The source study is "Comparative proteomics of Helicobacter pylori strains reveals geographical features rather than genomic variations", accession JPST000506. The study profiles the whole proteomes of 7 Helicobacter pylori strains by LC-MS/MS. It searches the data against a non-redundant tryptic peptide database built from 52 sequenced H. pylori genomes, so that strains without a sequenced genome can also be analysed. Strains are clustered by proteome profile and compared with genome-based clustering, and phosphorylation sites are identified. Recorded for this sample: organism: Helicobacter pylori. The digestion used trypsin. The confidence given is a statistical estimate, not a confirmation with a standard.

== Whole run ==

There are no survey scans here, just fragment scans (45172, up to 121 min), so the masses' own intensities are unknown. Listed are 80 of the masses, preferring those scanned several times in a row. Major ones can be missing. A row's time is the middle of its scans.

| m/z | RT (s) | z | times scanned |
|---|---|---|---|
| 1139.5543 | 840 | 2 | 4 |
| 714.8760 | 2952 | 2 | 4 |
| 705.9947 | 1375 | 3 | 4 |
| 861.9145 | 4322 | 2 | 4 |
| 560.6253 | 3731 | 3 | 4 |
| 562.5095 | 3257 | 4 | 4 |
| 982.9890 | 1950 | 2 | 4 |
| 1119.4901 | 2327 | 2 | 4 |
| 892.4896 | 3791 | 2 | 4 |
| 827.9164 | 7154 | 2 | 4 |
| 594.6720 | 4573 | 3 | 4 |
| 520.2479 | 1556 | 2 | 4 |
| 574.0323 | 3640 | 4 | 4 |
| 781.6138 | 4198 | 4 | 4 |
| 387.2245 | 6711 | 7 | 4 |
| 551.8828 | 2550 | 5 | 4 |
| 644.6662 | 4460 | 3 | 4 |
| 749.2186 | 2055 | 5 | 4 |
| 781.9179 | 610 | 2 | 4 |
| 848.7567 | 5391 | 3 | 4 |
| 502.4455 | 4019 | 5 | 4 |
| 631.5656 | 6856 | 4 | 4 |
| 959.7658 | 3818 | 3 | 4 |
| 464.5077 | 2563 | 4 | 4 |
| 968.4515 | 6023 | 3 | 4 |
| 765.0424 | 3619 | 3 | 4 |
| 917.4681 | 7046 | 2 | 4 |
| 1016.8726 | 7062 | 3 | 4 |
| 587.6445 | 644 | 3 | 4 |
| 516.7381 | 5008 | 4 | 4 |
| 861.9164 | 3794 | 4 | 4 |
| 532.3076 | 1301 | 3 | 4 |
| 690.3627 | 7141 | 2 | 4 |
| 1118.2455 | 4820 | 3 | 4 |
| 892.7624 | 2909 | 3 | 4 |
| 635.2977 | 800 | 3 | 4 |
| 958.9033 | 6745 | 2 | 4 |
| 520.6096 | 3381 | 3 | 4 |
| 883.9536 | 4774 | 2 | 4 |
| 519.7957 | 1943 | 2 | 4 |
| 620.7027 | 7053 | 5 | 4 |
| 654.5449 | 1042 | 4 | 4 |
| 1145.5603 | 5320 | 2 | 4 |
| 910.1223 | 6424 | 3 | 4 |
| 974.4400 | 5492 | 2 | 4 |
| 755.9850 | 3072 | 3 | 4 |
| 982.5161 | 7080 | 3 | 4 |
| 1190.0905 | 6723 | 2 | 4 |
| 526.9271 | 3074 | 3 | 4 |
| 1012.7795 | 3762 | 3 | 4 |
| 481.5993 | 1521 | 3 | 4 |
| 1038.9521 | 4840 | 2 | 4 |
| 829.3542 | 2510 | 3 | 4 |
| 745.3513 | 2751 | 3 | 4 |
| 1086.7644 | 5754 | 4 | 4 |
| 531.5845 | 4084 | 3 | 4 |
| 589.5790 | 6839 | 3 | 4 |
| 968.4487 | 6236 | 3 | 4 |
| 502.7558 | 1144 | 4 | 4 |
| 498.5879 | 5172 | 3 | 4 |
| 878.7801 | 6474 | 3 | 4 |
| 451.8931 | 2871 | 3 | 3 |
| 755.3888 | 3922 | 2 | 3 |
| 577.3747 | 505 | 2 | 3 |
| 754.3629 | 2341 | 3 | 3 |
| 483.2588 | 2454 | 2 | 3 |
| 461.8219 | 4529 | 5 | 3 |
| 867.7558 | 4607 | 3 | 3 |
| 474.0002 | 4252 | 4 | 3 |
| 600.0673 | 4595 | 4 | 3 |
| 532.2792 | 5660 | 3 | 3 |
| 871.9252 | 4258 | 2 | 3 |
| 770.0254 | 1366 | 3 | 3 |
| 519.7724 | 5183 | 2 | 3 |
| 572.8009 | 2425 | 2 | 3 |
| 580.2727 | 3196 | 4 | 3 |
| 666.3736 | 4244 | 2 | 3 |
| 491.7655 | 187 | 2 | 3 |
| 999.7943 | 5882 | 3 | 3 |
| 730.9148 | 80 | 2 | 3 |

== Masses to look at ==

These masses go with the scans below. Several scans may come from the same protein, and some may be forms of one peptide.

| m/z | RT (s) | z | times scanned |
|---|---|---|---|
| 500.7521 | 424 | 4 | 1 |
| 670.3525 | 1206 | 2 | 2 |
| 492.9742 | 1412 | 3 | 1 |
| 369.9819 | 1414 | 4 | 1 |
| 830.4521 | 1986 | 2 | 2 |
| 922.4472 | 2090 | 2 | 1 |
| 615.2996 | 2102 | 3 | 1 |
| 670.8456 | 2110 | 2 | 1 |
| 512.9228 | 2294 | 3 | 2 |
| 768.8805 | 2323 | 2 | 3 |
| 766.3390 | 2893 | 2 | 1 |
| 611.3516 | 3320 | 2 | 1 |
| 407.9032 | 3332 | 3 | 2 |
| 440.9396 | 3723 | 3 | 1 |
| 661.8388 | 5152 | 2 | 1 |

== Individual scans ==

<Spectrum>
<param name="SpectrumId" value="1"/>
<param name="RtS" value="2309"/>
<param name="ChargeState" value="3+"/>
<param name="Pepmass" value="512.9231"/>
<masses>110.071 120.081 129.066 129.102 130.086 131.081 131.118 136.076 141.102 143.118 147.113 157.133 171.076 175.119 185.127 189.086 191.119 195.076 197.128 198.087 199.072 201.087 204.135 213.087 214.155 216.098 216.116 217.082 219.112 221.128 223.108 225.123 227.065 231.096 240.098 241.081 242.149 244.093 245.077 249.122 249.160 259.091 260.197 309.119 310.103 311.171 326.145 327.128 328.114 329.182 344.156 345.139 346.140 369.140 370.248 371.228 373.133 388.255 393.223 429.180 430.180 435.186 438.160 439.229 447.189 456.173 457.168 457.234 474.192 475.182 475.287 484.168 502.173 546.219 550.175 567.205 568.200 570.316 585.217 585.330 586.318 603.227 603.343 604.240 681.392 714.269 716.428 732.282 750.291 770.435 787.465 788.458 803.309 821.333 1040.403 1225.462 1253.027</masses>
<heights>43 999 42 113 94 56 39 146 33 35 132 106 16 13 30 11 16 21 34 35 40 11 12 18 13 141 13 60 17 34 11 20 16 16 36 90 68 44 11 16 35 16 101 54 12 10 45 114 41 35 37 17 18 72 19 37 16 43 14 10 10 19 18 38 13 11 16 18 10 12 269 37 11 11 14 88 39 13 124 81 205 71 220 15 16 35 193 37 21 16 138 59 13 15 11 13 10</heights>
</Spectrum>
ID: EEQDTFALQSQLK
Confidence: 99%
Competing matches: n/a
Ions assigned:
y1+: 147.11
y2+: 260.20
y3+: 388.26
y4+: 475.29
y5+: 603.34
y6+: 716.43
y7+: 787.47
b2+: 259.09
b4+: 502.17
b5+: 603.23
b6+: 750.29
b7+: 821.33
y1-H2O+: 129.10
y1-NH3+: 130.09
y3-NH3+: 371.23
y5-H2O+: 585.33
y5-NH3+: 586.32
y7-NH3+: 770.44
b2-H2O+: 241.08
b3-H2O+: 369.14
b4-H2O+: 484.17
b5-H2O+: 585.22
b6-H2O+: 732.28
b7-H2O+: 803.31
a2+: 231.10
int AL-CO: 157.13
int AL: 185.13
int DT-CO: 189.09
int FA-CO: 191.12
int QS-H2O: 198.09
int DT-H2O: 199.07
int LQ-CO: 214.16
int QS: 216.10
int DT: 217.08
int FA: 219.11
int TF-CO: 221.13
int LQ: 242.15
int QD: 244.09
int TF: 249.12
int LQS-H2O: 311.17
int QSQ-H2O: 326.15
int QDT-H2O: 327.13
int LQS: 329.18
int QSQ: 344.16
int QDT: 345.14
int EQD: 373.13
int DTFA: 435.19
F immonium: 120.08

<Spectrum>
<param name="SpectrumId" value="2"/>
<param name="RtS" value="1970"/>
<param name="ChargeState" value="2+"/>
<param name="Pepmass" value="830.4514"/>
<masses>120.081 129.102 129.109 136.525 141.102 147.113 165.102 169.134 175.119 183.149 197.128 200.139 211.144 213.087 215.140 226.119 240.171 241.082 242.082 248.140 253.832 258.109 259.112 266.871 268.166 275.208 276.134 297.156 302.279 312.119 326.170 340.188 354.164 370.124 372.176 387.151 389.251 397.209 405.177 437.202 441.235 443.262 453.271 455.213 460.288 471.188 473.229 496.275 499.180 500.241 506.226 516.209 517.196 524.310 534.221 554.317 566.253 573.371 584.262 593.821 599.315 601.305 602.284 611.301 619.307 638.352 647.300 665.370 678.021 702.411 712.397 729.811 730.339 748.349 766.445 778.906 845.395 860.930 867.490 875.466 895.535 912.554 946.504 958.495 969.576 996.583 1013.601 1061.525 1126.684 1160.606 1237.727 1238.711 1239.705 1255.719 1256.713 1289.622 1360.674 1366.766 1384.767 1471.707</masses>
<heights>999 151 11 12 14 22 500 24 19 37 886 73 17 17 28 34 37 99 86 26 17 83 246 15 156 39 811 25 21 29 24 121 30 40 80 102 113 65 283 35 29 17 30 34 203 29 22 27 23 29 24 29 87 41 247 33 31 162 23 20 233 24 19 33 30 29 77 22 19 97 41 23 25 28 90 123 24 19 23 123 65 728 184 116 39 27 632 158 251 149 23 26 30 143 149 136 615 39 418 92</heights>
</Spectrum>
ID: FQEEITPIEIANKK
Confidence: 99%
Competing matches: n/a
Ions assigned:
y1+: 147.11
y2+: 275.21
y3+: 389.25
y4+: 460.29
y5+: 573.37
y6+: 702.41
y8+: 912.55
y9+: 1013.60
y10+: 1126.68
y11+: 1255.72
y12+: 1384.77
b2+: 276.13
b3+: 405.18
b4+: 534.22
b5+: 647.30
b6+: 748.35
b7+: 845.40
b8+: 958.50
y1-H2O+: 129.10
y4-NH3+: 443.26
y9-NH3+: 996.58
y11-H2O+: 1237.73
y11-NH3+: 1238.71
y12-H2O+: 1366.77
b4-H2O+: 516.21
b4-NH3+: 517.20
b6-H2O+: 730.34
a2+: 248.14
a4+: 506.23
a5+: 619.31
int PI-CO: 183.15
int IT-H2O: 197.13
int PI: 211.14
int IT: 215.14
int QE: 258.11
int PIE: 340.19
int EEI-H2O: 354.16
int EEI: 372.18
int QEE: 387.15
int EITP: 441.24
int PIEI: 453.27
int PIEIA: 524.31
int PIEIAN: 638.35
F immonium: 120.08
y11-NH3+ M+1: 1239.71
y11+ M+1: 1256.71

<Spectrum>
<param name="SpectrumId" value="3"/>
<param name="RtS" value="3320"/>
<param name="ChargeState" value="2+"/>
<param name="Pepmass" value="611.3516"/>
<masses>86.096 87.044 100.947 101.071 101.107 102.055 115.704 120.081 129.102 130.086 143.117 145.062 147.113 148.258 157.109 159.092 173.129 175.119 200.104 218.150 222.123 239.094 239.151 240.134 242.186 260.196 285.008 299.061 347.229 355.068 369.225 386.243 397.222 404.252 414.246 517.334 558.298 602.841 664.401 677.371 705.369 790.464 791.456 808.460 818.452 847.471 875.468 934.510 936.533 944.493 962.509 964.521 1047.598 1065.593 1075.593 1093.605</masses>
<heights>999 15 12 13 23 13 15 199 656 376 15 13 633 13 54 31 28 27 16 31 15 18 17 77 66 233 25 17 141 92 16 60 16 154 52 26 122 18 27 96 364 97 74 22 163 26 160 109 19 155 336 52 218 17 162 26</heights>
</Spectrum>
ID: RSAVGSFLGSLK
Confidence: 99%
Competing matches: n/a
Ions assigned:
y1+: 147.11
y2+: 260.20
y3+: 347.23
y4+: 404.25
y5+: 517.33
y6+: 664.40
y8+: 808.46
y11+: 1065.59
b4+: 414.25
b6+: 558.30
b7+: 705.37
b8+: 818.45
b9+: 875.47
b10+: 962.51
b11+: 1075.59
y1-H2O+: 129.10
y1-NH3+: 130.09
y2-H2O+: 242.19
y4-H2O+: 386.24
b4-NH3+: 397.22
b10-H2O+: 944.49
a7+: 677.37
a10+: 934.51
a11+: 1047.60
precursor-NH3++: 602.84
int GS: 145.06
L/I immonium: 86.10
K immonium: 101.11
F immonium: 120.08

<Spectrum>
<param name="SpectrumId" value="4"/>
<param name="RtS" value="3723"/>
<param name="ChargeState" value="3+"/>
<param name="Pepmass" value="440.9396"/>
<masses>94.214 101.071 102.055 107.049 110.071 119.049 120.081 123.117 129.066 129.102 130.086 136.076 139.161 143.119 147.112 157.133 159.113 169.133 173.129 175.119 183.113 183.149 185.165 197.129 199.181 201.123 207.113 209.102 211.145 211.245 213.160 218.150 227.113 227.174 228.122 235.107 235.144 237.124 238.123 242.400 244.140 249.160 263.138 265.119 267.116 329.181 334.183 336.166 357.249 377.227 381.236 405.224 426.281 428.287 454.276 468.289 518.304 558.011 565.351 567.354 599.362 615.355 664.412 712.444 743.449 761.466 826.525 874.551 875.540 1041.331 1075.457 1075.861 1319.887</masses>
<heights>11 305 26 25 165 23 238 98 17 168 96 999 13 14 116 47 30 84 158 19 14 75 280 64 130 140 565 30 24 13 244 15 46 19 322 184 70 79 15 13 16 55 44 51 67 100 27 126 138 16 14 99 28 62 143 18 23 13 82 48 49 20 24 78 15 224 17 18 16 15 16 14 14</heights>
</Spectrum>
ID: AYVLLPVHAPLK
Confidence: 99%
Competing matches: n/a
Ions assigned:
y1+: 147.11
y3+: 357.25
y4+: 428.29
y5+: 565.35
y6+: 664.41
y7+: 761.47
y7++: 381.24
y8+: 874.55
b2+: 235.11
y1-H2O+: 129.10
y1-NH3+: 130.09
a2+: 207.11
int PV-CO: 169.13
int LP-CO: 183.15
int VL-CO: 185.17
int PV: 197.13
int LL-CO: 199.18
int HA: 209.10
int LP: 211.15
int VL: 213.16
int LL: 227.17
int YV-CO: 235.14
int YV: 263.14
int PVHA: 405.22
H immonium: 110.07
Y immonium: 136.08

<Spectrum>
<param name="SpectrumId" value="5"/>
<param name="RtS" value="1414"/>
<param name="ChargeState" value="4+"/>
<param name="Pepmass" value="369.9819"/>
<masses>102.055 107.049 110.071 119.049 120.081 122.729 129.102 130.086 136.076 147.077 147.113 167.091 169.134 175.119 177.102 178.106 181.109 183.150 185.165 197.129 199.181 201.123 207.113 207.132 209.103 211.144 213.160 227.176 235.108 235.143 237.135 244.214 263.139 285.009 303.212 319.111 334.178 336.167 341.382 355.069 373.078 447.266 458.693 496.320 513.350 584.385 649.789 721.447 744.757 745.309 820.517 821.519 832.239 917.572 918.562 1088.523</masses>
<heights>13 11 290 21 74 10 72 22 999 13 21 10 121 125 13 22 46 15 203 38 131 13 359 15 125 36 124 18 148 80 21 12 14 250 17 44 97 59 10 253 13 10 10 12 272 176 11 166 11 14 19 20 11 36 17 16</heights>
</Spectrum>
Compared with scan 4, this peptide measures about 156.10 Da heavier. Recurring here: that scan's b2+. Moved by the same mass: that scan's y1+ to 303.21 (y2+ here), y3+ to 513.35 (y4+ here), y4+ to 584.39 (y5+ here), y5+ to 721.45 (y6+ here), y6+ to 820.52 (y7+ here).
ID: AYVLLPVHAPLKR
Confidence: 99%
Competing matches: n/a
Ions assigned:
y1+: 175.12
y2+: 303.21
y4+: 513.35
y5+: 584.39
y6+: 721.45
y7+: 820.52
y8+: 917.57
b2+: 235.11
b3+: 334.18
b4+: 447.27
y4-NH3+: 496.32
a2+: 207.11
int PV-CO: 169.13
int HA-CO: 181.11
int LP-CO: 183.15
int VL-CO: 185.17
int PV: 197.13
int LL-CO: 199.18
int HA: 209.10
int LP: 211.14
int VL: 213.16
int LL: 227.18
int YV-CO: 235.14
int VH: 237.14
int YV: 263.14
H immonium: 110.07
Y immonium: 136.08

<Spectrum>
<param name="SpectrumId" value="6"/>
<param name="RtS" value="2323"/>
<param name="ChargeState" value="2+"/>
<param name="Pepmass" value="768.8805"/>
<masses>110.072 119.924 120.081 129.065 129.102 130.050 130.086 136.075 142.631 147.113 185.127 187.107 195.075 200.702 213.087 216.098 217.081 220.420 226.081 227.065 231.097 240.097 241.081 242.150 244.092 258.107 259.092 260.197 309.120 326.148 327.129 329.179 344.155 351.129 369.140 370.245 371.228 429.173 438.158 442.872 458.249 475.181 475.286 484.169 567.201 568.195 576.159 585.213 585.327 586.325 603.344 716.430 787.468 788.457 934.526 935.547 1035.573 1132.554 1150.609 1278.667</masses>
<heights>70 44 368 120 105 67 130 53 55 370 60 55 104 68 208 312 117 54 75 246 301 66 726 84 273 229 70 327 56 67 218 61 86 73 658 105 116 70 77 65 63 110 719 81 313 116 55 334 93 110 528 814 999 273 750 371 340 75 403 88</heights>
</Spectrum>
Same neutral mass as scan 1, in a different charge state and at about the same time. The peaks in common include scan 1's b2+, y1+, y2+, y4+, y5+, y6+ and y7+.
ID: EEQDTFALQSQLK
Confidence: 99%
Competing matches: n/a
Ions assigned:
y1+: 147.11
y2+: 260.20
y4+: 475.29
y5+: 603.34
y6+: 716.43
y7+: 787.47
y8+: 934.53
y9+: 1035.57
y10+: 1150.61
y11+: 1278.67
b2+: 259.09
y1-H2O+: 129.10
y1-NH3+: 130.09
y3-H2O+: 370.25
y3-NH3+: 371.23
b2-H2O+: 241.08
b3-H2O+: 369.14
b4-H2O+: 484.17
b5-H2O+: 585.21
a2+: 231.10
int AL: 185.13
int QS: 216.10
int DT: 217.08
int EQ-H2O: 240.10
int LQ: 242.15
int QD: 244.09
int EQ: 258.11
int QSQ-H2O: 326.15
int LQS: 329.18
int QSQ: 344.16
F immonium: 120.08

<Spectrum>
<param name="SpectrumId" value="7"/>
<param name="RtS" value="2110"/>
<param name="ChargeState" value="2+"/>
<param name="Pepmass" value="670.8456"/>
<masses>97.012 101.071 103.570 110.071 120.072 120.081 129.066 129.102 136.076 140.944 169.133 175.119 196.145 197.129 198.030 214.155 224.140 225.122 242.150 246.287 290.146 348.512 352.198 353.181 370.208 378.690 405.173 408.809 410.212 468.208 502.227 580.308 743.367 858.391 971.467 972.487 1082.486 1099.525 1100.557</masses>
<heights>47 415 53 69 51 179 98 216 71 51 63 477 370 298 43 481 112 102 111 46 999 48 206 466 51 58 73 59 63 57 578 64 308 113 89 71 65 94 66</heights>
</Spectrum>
ID: QIQLDAGIPN[+0.9840]DR
Confidence: 99%
Competing matches: n/a
Ions assigned:
y1+: 175.12
y2+: 290.15
y3+: 405.17
y4+: 502.23
y7+: 743.37
y8+: 858.39
y9+: 971.47
y10+: 1099.53
b2+: 242.15
b3+: 370.21
b2-H2O+: 224.14
b2-NH3+: 225.12
b3-H2O+: 352.20
b3-NH3+: 353.18
b5-H2O+: 580.31
a1+: 101.07
a2+: 214.16
int AG: 129.07

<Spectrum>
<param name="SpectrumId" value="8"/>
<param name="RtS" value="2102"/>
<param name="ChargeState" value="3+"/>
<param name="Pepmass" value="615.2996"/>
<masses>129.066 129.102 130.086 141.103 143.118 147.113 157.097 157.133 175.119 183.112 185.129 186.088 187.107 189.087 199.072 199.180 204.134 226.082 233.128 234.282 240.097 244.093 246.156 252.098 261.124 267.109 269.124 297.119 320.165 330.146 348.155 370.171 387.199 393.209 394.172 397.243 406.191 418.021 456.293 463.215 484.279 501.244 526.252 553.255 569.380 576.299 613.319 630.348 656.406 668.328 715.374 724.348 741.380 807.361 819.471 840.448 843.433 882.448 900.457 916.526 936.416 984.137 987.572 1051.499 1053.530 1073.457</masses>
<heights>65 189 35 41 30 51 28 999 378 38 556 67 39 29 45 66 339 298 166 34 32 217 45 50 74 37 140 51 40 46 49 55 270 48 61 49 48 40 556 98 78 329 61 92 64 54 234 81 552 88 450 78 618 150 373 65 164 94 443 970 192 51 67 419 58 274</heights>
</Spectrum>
ID: ALLDGTSIHEC[+57.0215]ALGSDGK
Confidence: 99%
Competing matches: n/a
Ions assigned:
y1+: 147.11
y2+: 204.13
y4+: 406.19
y5+: 463.22
y6+: 576.30
y8+: 807.36
y9+: 936.42
y10+: 1073.46
b2+: 185.13
y1-H2O+: 129.10
y1-NH3+: 130.09
y2-NH3+: 187.11
a2+: 157.13

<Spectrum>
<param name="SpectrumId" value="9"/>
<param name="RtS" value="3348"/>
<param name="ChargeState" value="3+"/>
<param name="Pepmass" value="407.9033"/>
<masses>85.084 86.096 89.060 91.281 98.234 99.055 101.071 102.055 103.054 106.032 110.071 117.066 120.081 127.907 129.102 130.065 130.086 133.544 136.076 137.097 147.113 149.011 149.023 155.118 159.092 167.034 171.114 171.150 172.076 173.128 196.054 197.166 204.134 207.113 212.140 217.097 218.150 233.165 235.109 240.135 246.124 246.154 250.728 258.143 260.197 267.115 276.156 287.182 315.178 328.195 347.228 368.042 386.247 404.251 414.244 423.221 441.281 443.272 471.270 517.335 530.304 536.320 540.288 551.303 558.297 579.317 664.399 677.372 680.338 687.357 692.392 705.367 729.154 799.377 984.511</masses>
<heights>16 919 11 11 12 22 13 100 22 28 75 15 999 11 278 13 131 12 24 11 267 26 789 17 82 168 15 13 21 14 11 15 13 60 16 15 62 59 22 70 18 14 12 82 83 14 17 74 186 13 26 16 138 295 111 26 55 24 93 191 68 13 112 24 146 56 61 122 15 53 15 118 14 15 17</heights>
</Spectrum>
Same neutral mass as scan 3, in a different charge state and at about the same time. Recurring here: that scan's b6+, b7+, y1+, y2+, y3+, y4+, y5+ and y6+.
ID: RSAVGSFLGSLK
Confidence: 99%
Competing matches: n/a
Ions assigned:
y1+: 147.11
y2+: 260.20
y3+: 347.23
y4+: 404.25
y5+: 517.34
y6+: 664.40
b3+: 315.18
b4+: 414.24
b5+: 471.27
b6+: 558.30
b7+: 705.37
y1-H2O+: 129.10
y1-NH3+: 130.09
b6-H2O+: 540.29
b7-H2O+: 687.36
a3+: 287.18
a5+: 443.27
a6+: 530.30
a7+: 677.37
int AV: 171.11
int SF-CO: 207.11
int SF-H2O: 217.10
int SF: 235.11
int SAV-H2O: 240.14
int SAV: 258.14
L/I immonium: 86.10
F immonium: 120.08

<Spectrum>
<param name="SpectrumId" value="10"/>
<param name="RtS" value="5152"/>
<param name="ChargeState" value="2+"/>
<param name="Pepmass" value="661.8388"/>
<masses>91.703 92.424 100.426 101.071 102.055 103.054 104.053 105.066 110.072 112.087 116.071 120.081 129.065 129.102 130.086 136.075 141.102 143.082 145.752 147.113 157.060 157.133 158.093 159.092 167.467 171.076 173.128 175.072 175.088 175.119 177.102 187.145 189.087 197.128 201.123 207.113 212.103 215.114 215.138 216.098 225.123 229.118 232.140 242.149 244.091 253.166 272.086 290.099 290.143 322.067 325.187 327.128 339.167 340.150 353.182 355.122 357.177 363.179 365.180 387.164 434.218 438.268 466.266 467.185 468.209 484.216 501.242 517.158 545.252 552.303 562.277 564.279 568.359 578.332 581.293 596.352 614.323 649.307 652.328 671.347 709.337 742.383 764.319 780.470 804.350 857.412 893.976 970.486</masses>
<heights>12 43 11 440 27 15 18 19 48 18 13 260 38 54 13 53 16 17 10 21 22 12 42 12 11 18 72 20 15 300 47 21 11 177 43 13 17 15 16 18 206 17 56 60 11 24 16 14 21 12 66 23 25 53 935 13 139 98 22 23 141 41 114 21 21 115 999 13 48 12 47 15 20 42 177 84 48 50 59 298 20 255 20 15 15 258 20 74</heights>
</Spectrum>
ID: [-17.0265]-QIQLDAGIPNDR
Confidence: 99%
Competing matches: n/a
Ions assigned:
y1+: 175.12
y2+: 290.14
y4+: 501.24
y5+: 614.32
y6+: 671.35
y7+: 742.38
y8+: 857.41
y9+: 970.49
b2+: 225.12
b3+: 353.18
b4+: 466.27
b5+: 581.29
b6+: 652.33
y1-NH3+: 158.09
y3-NH3+: 387.16
y4-NH3+: 484.22
y7-NH3++: 363.18
b2-H2O+: 207.11
a2+: 197.13
a3+: 325.19
a4+: 438.27
int AG: 129.07
int LD-CO: 201.12
int PN: 212.10
int LD: 229.12
int IQ: 242.15
int DAG: 244.09
int PND: 327.13
int QLD: 357.18
Q immonium: 101.07
R-NH3 immonium: 112.09

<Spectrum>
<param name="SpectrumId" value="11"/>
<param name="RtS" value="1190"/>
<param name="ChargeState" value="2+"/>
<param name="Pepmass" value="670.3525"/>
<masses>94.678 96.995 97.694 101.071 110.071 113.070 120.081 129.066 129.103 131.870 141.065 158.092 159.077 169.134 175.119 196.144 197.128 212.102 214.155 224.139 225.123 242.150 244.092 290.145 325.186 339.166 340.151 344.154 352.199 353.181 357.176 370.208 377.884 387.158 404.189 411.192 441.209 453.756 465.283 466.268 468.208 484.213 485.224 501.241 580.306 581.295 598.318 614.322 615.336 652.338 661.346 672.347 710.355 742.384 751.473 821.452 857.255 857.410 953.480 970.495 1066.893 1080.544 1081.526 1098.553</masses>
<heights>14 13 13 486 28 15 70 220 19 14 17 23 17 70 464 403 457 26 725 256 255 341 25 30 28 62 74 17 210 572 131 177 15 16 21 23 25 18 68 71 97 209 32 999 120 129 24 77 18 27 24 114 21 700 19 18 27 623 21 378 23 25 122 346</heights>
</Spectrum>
Against scan 7, this peptide measures about 0.99 Da lighter. The peaks in common include that scan's b2+, b3+, y1+ and y2+. Moved by the same mass: that scan's y3+ to 404.19, y4+ to 501.24, y7+ to 742.38, y8+ to 857.41, y9+ to 970.50.
ID: QIQLDAGIPNDR
Confidence: 99%
Competing matches: n/a
Ions assigned:
y1+: 175.12
y2+: 290.15
y3+: 404.19
y4+: 501.24
y5+: 614.32
y7+: 742.38
y8+: 857.41
y9+: 970.50
y10+: 1098.55
b2+: 242.15
b3+: 370.21
b5+: 598.32
y1-NH3+: 158.09
y3-NH3+: 387.16
y4-NH3+: 484.21
y10-H2O+: 1080.54
y10-NH3+: 1081.53
b2-H2O+: 224.14
b2-NH3+: 225.12
b3-H2O+: 352.20
b3-NH3+: 353.18
b4-H2O+: 465.28
b4-NH3+: 466.27
b5-H2O+: 580.31
b5-NH3+: 581.30
b8-H2O+: 821.45
a1+: 101.07
a2+: 214.16
precursor-H2O++: 661.35
int AG: 129.07
int PN: 212.10
int DAG: 244.09
int IPN: 325.19
int QLD: 357.18

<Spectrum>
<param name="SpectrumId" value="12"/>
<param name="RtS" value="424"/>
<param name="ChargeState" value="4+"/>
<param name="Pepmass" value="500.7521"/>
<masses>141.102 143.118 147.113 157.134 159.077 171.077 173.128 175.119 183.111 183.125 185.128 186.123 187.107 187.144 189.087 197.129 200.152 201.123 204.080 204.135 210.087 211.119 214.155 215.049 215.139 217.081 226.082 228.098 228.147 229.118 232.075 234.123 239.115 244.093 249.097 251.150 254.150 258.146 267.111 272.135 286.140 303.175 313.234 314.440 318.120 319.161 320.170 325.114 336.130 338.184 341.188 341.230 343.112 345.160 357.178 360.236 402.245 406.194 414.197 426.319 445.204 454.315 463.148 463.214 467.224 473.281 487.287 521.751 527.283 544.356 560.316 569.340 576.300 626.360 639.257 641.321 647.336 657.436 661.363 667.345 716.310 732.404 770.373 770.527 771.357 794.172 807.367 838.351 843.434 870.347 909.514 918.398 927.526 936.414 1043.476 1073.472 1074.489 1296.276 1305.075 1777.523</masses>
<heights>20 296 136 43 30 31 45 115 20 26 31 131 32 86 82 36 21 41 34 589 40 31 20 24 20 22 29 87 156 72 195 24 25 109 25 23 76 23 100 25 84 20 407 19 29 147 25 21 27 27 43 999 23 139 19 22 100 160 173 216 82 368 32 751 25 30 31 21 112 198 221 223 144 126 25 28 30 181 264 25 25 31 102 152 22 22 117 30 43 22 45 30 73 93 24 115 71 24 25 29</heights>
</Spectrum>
Against scan 8, the neutral mass is about 156.10 Da heavier. Recurring here: scan 8's y1+, y2+, y4+, y5+, y6+, y8+, y9+ and y10+. Shifted by that mass: scan 8's b2+ to 341.23 (b3+ here).
ID: RALLDGTSIHEC[+57.0215]ALGSDGK
Confidence: 99%
Competing matches: n/a
Ions assigned:
y1+: 147.11
y2+: 204.14
y3+: 319.16
y4+: 406.19
y5+: 463.21
y6+: 576.30
y7+: 647.34
y8+: 807.37
y9+: 936.41
y10+: 1073.47
b2+: 228.15
b3+: 341.23
b4+: 454.32
b5+: 569.34
b6+: 626.36
b9+: 927.53
y2-H2O+: 186.12
y2-NH3+: 187.11
y5-H2O+: 445.20
y9-H2O+: 918.40
b2-NH3+: 211.12
b9-H2O+: 909.51
a2+: 200.15
a3+: 313.23
a4+: 426.32
int AL-CO: 157.13
int GT: 159.08
int TS-H2O: 171.08
int SI-CO: 173.13
int SI-H2O: 183.11
int AL: 185.13
int TS: 189.09
int SI: 201.12
int C[+57.0215]A-CO: 204.08
int LD: 229.12
int C[+57.0215]A: 232.08
int HE-CO: 239.12
int HE-H2O: 249.10
int IH: 251.15
int LGS: 258.15
int HE: 267.11
int LDG: 286.14
int SIH-H2O: 320.17
int SIH: 338.18
int C[+57.0215]AL: 345.16
int SIHE: 467.22

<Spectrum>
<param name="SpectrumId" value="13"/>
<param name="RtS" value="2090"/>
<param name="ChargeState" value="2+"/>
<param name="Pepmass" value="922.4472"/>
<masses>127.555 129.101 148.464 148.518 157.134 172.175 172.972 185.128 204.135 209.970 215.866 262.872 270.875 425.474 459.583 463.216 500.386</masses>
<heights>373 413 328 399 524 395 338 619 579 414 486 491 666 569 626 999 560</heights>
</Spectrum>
Same neutral mass as scan 8, at another charge and at about the same time. Shared peaks include scan 8's b2+, y2+ and y5+.
ID: ALLDGTSIHEC[+57.0215]ALGSDGK
Confidence: 60%
Competing matches: n/a
Ions assigned:
y2+: 204.14
y5+: 463.22
b2+: 185.13
y1-H2O+: 129.10
a2+: 157.13

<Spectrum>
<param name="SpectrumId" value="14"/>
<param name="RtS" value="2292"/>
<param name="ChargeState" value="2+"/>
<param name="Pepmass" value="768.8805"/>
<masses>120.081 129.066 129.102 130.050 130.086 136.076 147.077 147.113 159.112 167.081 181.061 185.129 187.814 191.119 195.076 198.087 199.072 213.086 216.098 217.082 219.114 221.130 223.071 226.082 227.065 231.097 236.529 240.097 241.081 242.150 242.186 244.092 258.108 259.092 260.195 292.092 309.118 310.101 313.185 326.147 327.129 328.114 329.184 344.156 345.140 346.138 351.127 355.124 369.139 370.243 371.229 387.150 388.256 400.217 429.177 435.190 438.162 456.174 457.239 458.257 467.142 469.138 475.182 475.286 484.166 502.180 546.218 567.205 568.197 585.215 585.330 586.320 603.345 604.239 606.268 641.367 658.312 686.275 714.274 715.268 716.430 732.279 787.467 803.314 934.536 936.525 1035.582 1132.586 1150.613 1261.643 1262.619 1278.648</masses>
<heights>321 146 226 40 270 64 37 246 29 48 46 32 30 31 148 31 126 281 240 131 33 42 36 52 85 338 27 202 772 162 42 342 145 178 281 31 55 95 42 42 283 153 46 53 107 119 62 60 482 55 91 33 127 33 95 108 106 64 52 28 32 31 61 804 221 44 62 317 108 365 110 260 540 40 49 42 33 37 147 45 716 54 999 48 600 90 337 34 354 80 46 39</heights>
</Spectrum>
The same precursor as scan 6. Recurring here: scan 6's y2+, y4+, y5+, y6+, y7+, y8+, y9+ and y10+.
ID: EEQDTFALQSQLK
Confidence: 99%
Competing matches: n/a
Ions assigned:
y1+: 147.11
y2+: 260.20
y3+: 388.26
y4+: 475.29
y5+: 603.35
y6+: 716.43
y7+: 787.47
y8+: 934.54
y9+: 1035.58
y10+: 1150.61
b2+: 259.09
b3+: 387.15
b4+: 502.18
y1-H2O+: 129.10
y1-NH3+: 130.09
y2-H2O+: 242.19
y3-H2O+: 370.24
y3-NH3+: 371.23
y4-NH3+: 458.26
y5-H2O+: 585.33
y5-NH3+: 586.32
y11-NH3+: 1261.64
b2-H2O+: 241.08
b3-H2O+: 369.14
b4-H2O+: 484.17
b5-H2O+: 585.22
b6-H2O+: 732.28
b7-H2O+: 803.31
a2+: 231.10
int AL: 185.13
int FA-CO: 191.12
int QS-H2O: 198.09
int DT-H2O: 199.07
int QS: 216.10
int DT: 217.08
int FA: 219.11
int EQ-H2O: 240.10
int LQ: 242.15
int QD: 244.09
int EQ: 258.11
int ALQ: 313.19
int QSQ-H2O: 326.15
int QDT-H2O: 327.13
int LQS: 329.18
int QSQ: 344.16
int QDT: 345.14
int ALQS: 400.22
int DTFA: 435.19
int LQSQ: 457.24
F immonium: 120.08

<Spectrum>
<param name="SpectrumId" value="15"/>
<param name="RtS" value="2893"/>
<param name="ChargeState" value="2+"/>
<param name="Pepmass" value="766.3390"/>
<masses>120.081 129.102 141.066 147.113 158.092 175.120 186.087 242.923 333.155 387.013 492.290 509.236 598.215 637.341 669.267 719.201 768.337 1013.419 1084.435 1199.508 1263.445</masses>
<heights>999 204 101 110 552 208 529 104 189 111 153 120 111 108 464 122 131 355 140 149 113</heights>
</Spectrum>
ID: NAFSVNMVC[+57.0215]GSSMK
Confidence: 99%
Competing matches: n/a
Ions assigned:
y1+: 147.11
y5+: 509.24
y6+: 669.27
y7+: 768.34
y9+: 1013.42
y11+: 1199.51
b2+: 186.09
b3+: 333.16
y1-H2O+: 129.10
a2+: 158.09
F immonium: 120.08

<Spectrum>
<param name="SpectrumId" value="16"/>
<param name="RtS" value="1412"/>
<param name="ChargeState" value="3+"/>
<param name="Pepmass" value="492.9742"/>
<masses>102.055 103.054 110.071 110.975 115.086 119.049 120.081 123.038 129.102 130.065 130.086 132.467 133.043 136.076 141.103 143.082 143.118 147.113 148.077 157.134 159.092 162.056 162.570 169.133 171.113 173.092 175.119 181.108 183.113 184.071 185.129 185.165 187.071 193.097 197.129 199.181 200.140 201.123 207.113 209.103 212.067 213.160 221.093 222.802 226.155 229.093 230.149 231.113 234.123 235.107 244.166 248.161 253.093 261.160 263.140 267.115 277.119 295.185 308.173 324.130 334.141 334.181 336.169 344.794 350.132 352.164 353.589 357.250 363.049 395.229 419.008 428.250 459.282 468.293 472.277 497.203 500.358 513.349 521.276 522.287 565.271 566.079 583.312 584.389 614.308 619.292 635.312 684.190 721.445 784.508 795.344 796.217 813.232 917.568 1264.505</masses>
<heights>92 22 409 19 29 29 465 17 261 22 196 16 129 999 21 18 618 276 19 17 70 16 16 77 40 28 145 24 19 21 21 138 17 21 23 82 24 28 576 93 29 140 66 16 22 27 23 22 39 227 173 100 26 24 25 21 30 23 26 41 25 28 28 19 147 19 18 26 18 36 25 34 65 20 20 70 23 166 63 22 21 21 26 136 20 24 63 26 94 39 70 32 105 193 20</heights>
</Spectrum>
The same neutral mass as scan 5, at another charge and at about the same time. Recurring here: that scan's b2+, y1+, y4+, y5+, y6+ and y8+.
ID: AYVLLPVHAPLKR
Confidence: 95%
Competing matches: n/a
Ions assigned:
y1+: 175.12
y4+: 513.35
y5+: 584.39
y6+: 721.45
y8+: 917.57
y8++: 459.28
b2+: 235.11
y3-NH3++: 200.14
a2+: 207.11
int VHA: 308.17
H immonium: 110.07
Y immonium: 136.08
Looks chimeric with: YGEFIAC[+57.0215]NNYPK, charge 3, m/z 492.56; its peaks: y1+ 147.11, b2+ 221.09, y2+ 244.17, b3+ 350.13, b4+ 497.20, y5+ 635.31, y6+ 795.34

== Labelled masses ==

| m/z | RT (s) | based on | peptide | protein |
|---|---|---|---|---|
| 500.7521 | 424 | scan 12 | RALLDGTSIHEC[+57.0215]ALGSDGK | hofB |
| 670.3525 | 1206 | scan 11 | QIQLDAGIPNDR | Acetyl-CoA C-acetyltransferase (A0ABD7CD11) |
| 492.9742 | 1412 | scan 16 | AYVLLPVHAPLKR | hofB |
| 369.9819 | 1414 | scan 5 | AYVLLPVHAPLKR | hofB |
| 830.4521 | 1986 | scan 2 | FQEEITPIEIANKK | Acetyl-CoA C-acetyltransferase (A0ABD7CD11) |
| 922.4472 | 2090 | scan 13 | ALLDGTSIHEC[+57.0215]ALGSDGK (uncertain) | hofB, if the peptide is right |
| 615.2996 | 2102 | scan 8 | ALLDGTSIHEC[+57.0215]ALGSDGK | hofB |
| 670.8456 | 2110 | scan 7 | QIQLDAGIPN[+0.9840]DR | Acetyl-CoA C-acetyltransferase (A0ABD7CD11) |
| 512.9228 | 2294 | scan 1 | EEQDTFALQSQLK | a variant or close relative of Acetyl-CoA C-acetyltransferase (A0ABD7CD11) |
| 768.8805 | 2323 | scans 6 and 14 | EEQDTFALQSQLK | a variant or close relative of Acetyl-CoA C-acetyltransferase (A0ABD7CD11) |
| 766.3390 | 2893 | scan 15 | NAFSVNMVC[+57.0215]GSSMK | Acetyl-CoA C-acetyltransferase (A0ABD7CD11) |
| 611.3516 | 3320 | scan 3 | RSAVGSFLGSLK | Acetyl-CoA C-acetyltransferase (A0ABD7CD11) |
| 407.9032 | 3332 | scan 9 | RSAVGSFLGSLK | Acetyl-CoA C-acetyltransferase (A0ABD7CD11) |
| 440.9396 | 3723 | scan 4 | AYVLLPVHAPLK | hofB |
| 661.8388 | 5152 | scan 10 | [-17.0265]-QIQLDAGIPNDR | Acetyl-CoA C-acetyltransferase (A0ABD7CD11) |

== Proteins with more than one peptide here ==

- Scans 1, 2, 3, 6, 7, 9, 10, 11, 14 and 15: 5 peptides of Acetyl-CoA C-acetyltransferase (HGK51_03365, A0ABD7CD11) or of its close relatives.
- Scans 4, 5, 8, 12 and 16: 4 peptides of Outer membrane protein HofB (hofB, A0A7G1HPT2). These scans cover residues 125-143 and 301-313 of its 479 residues. Scan 13 may belong here too.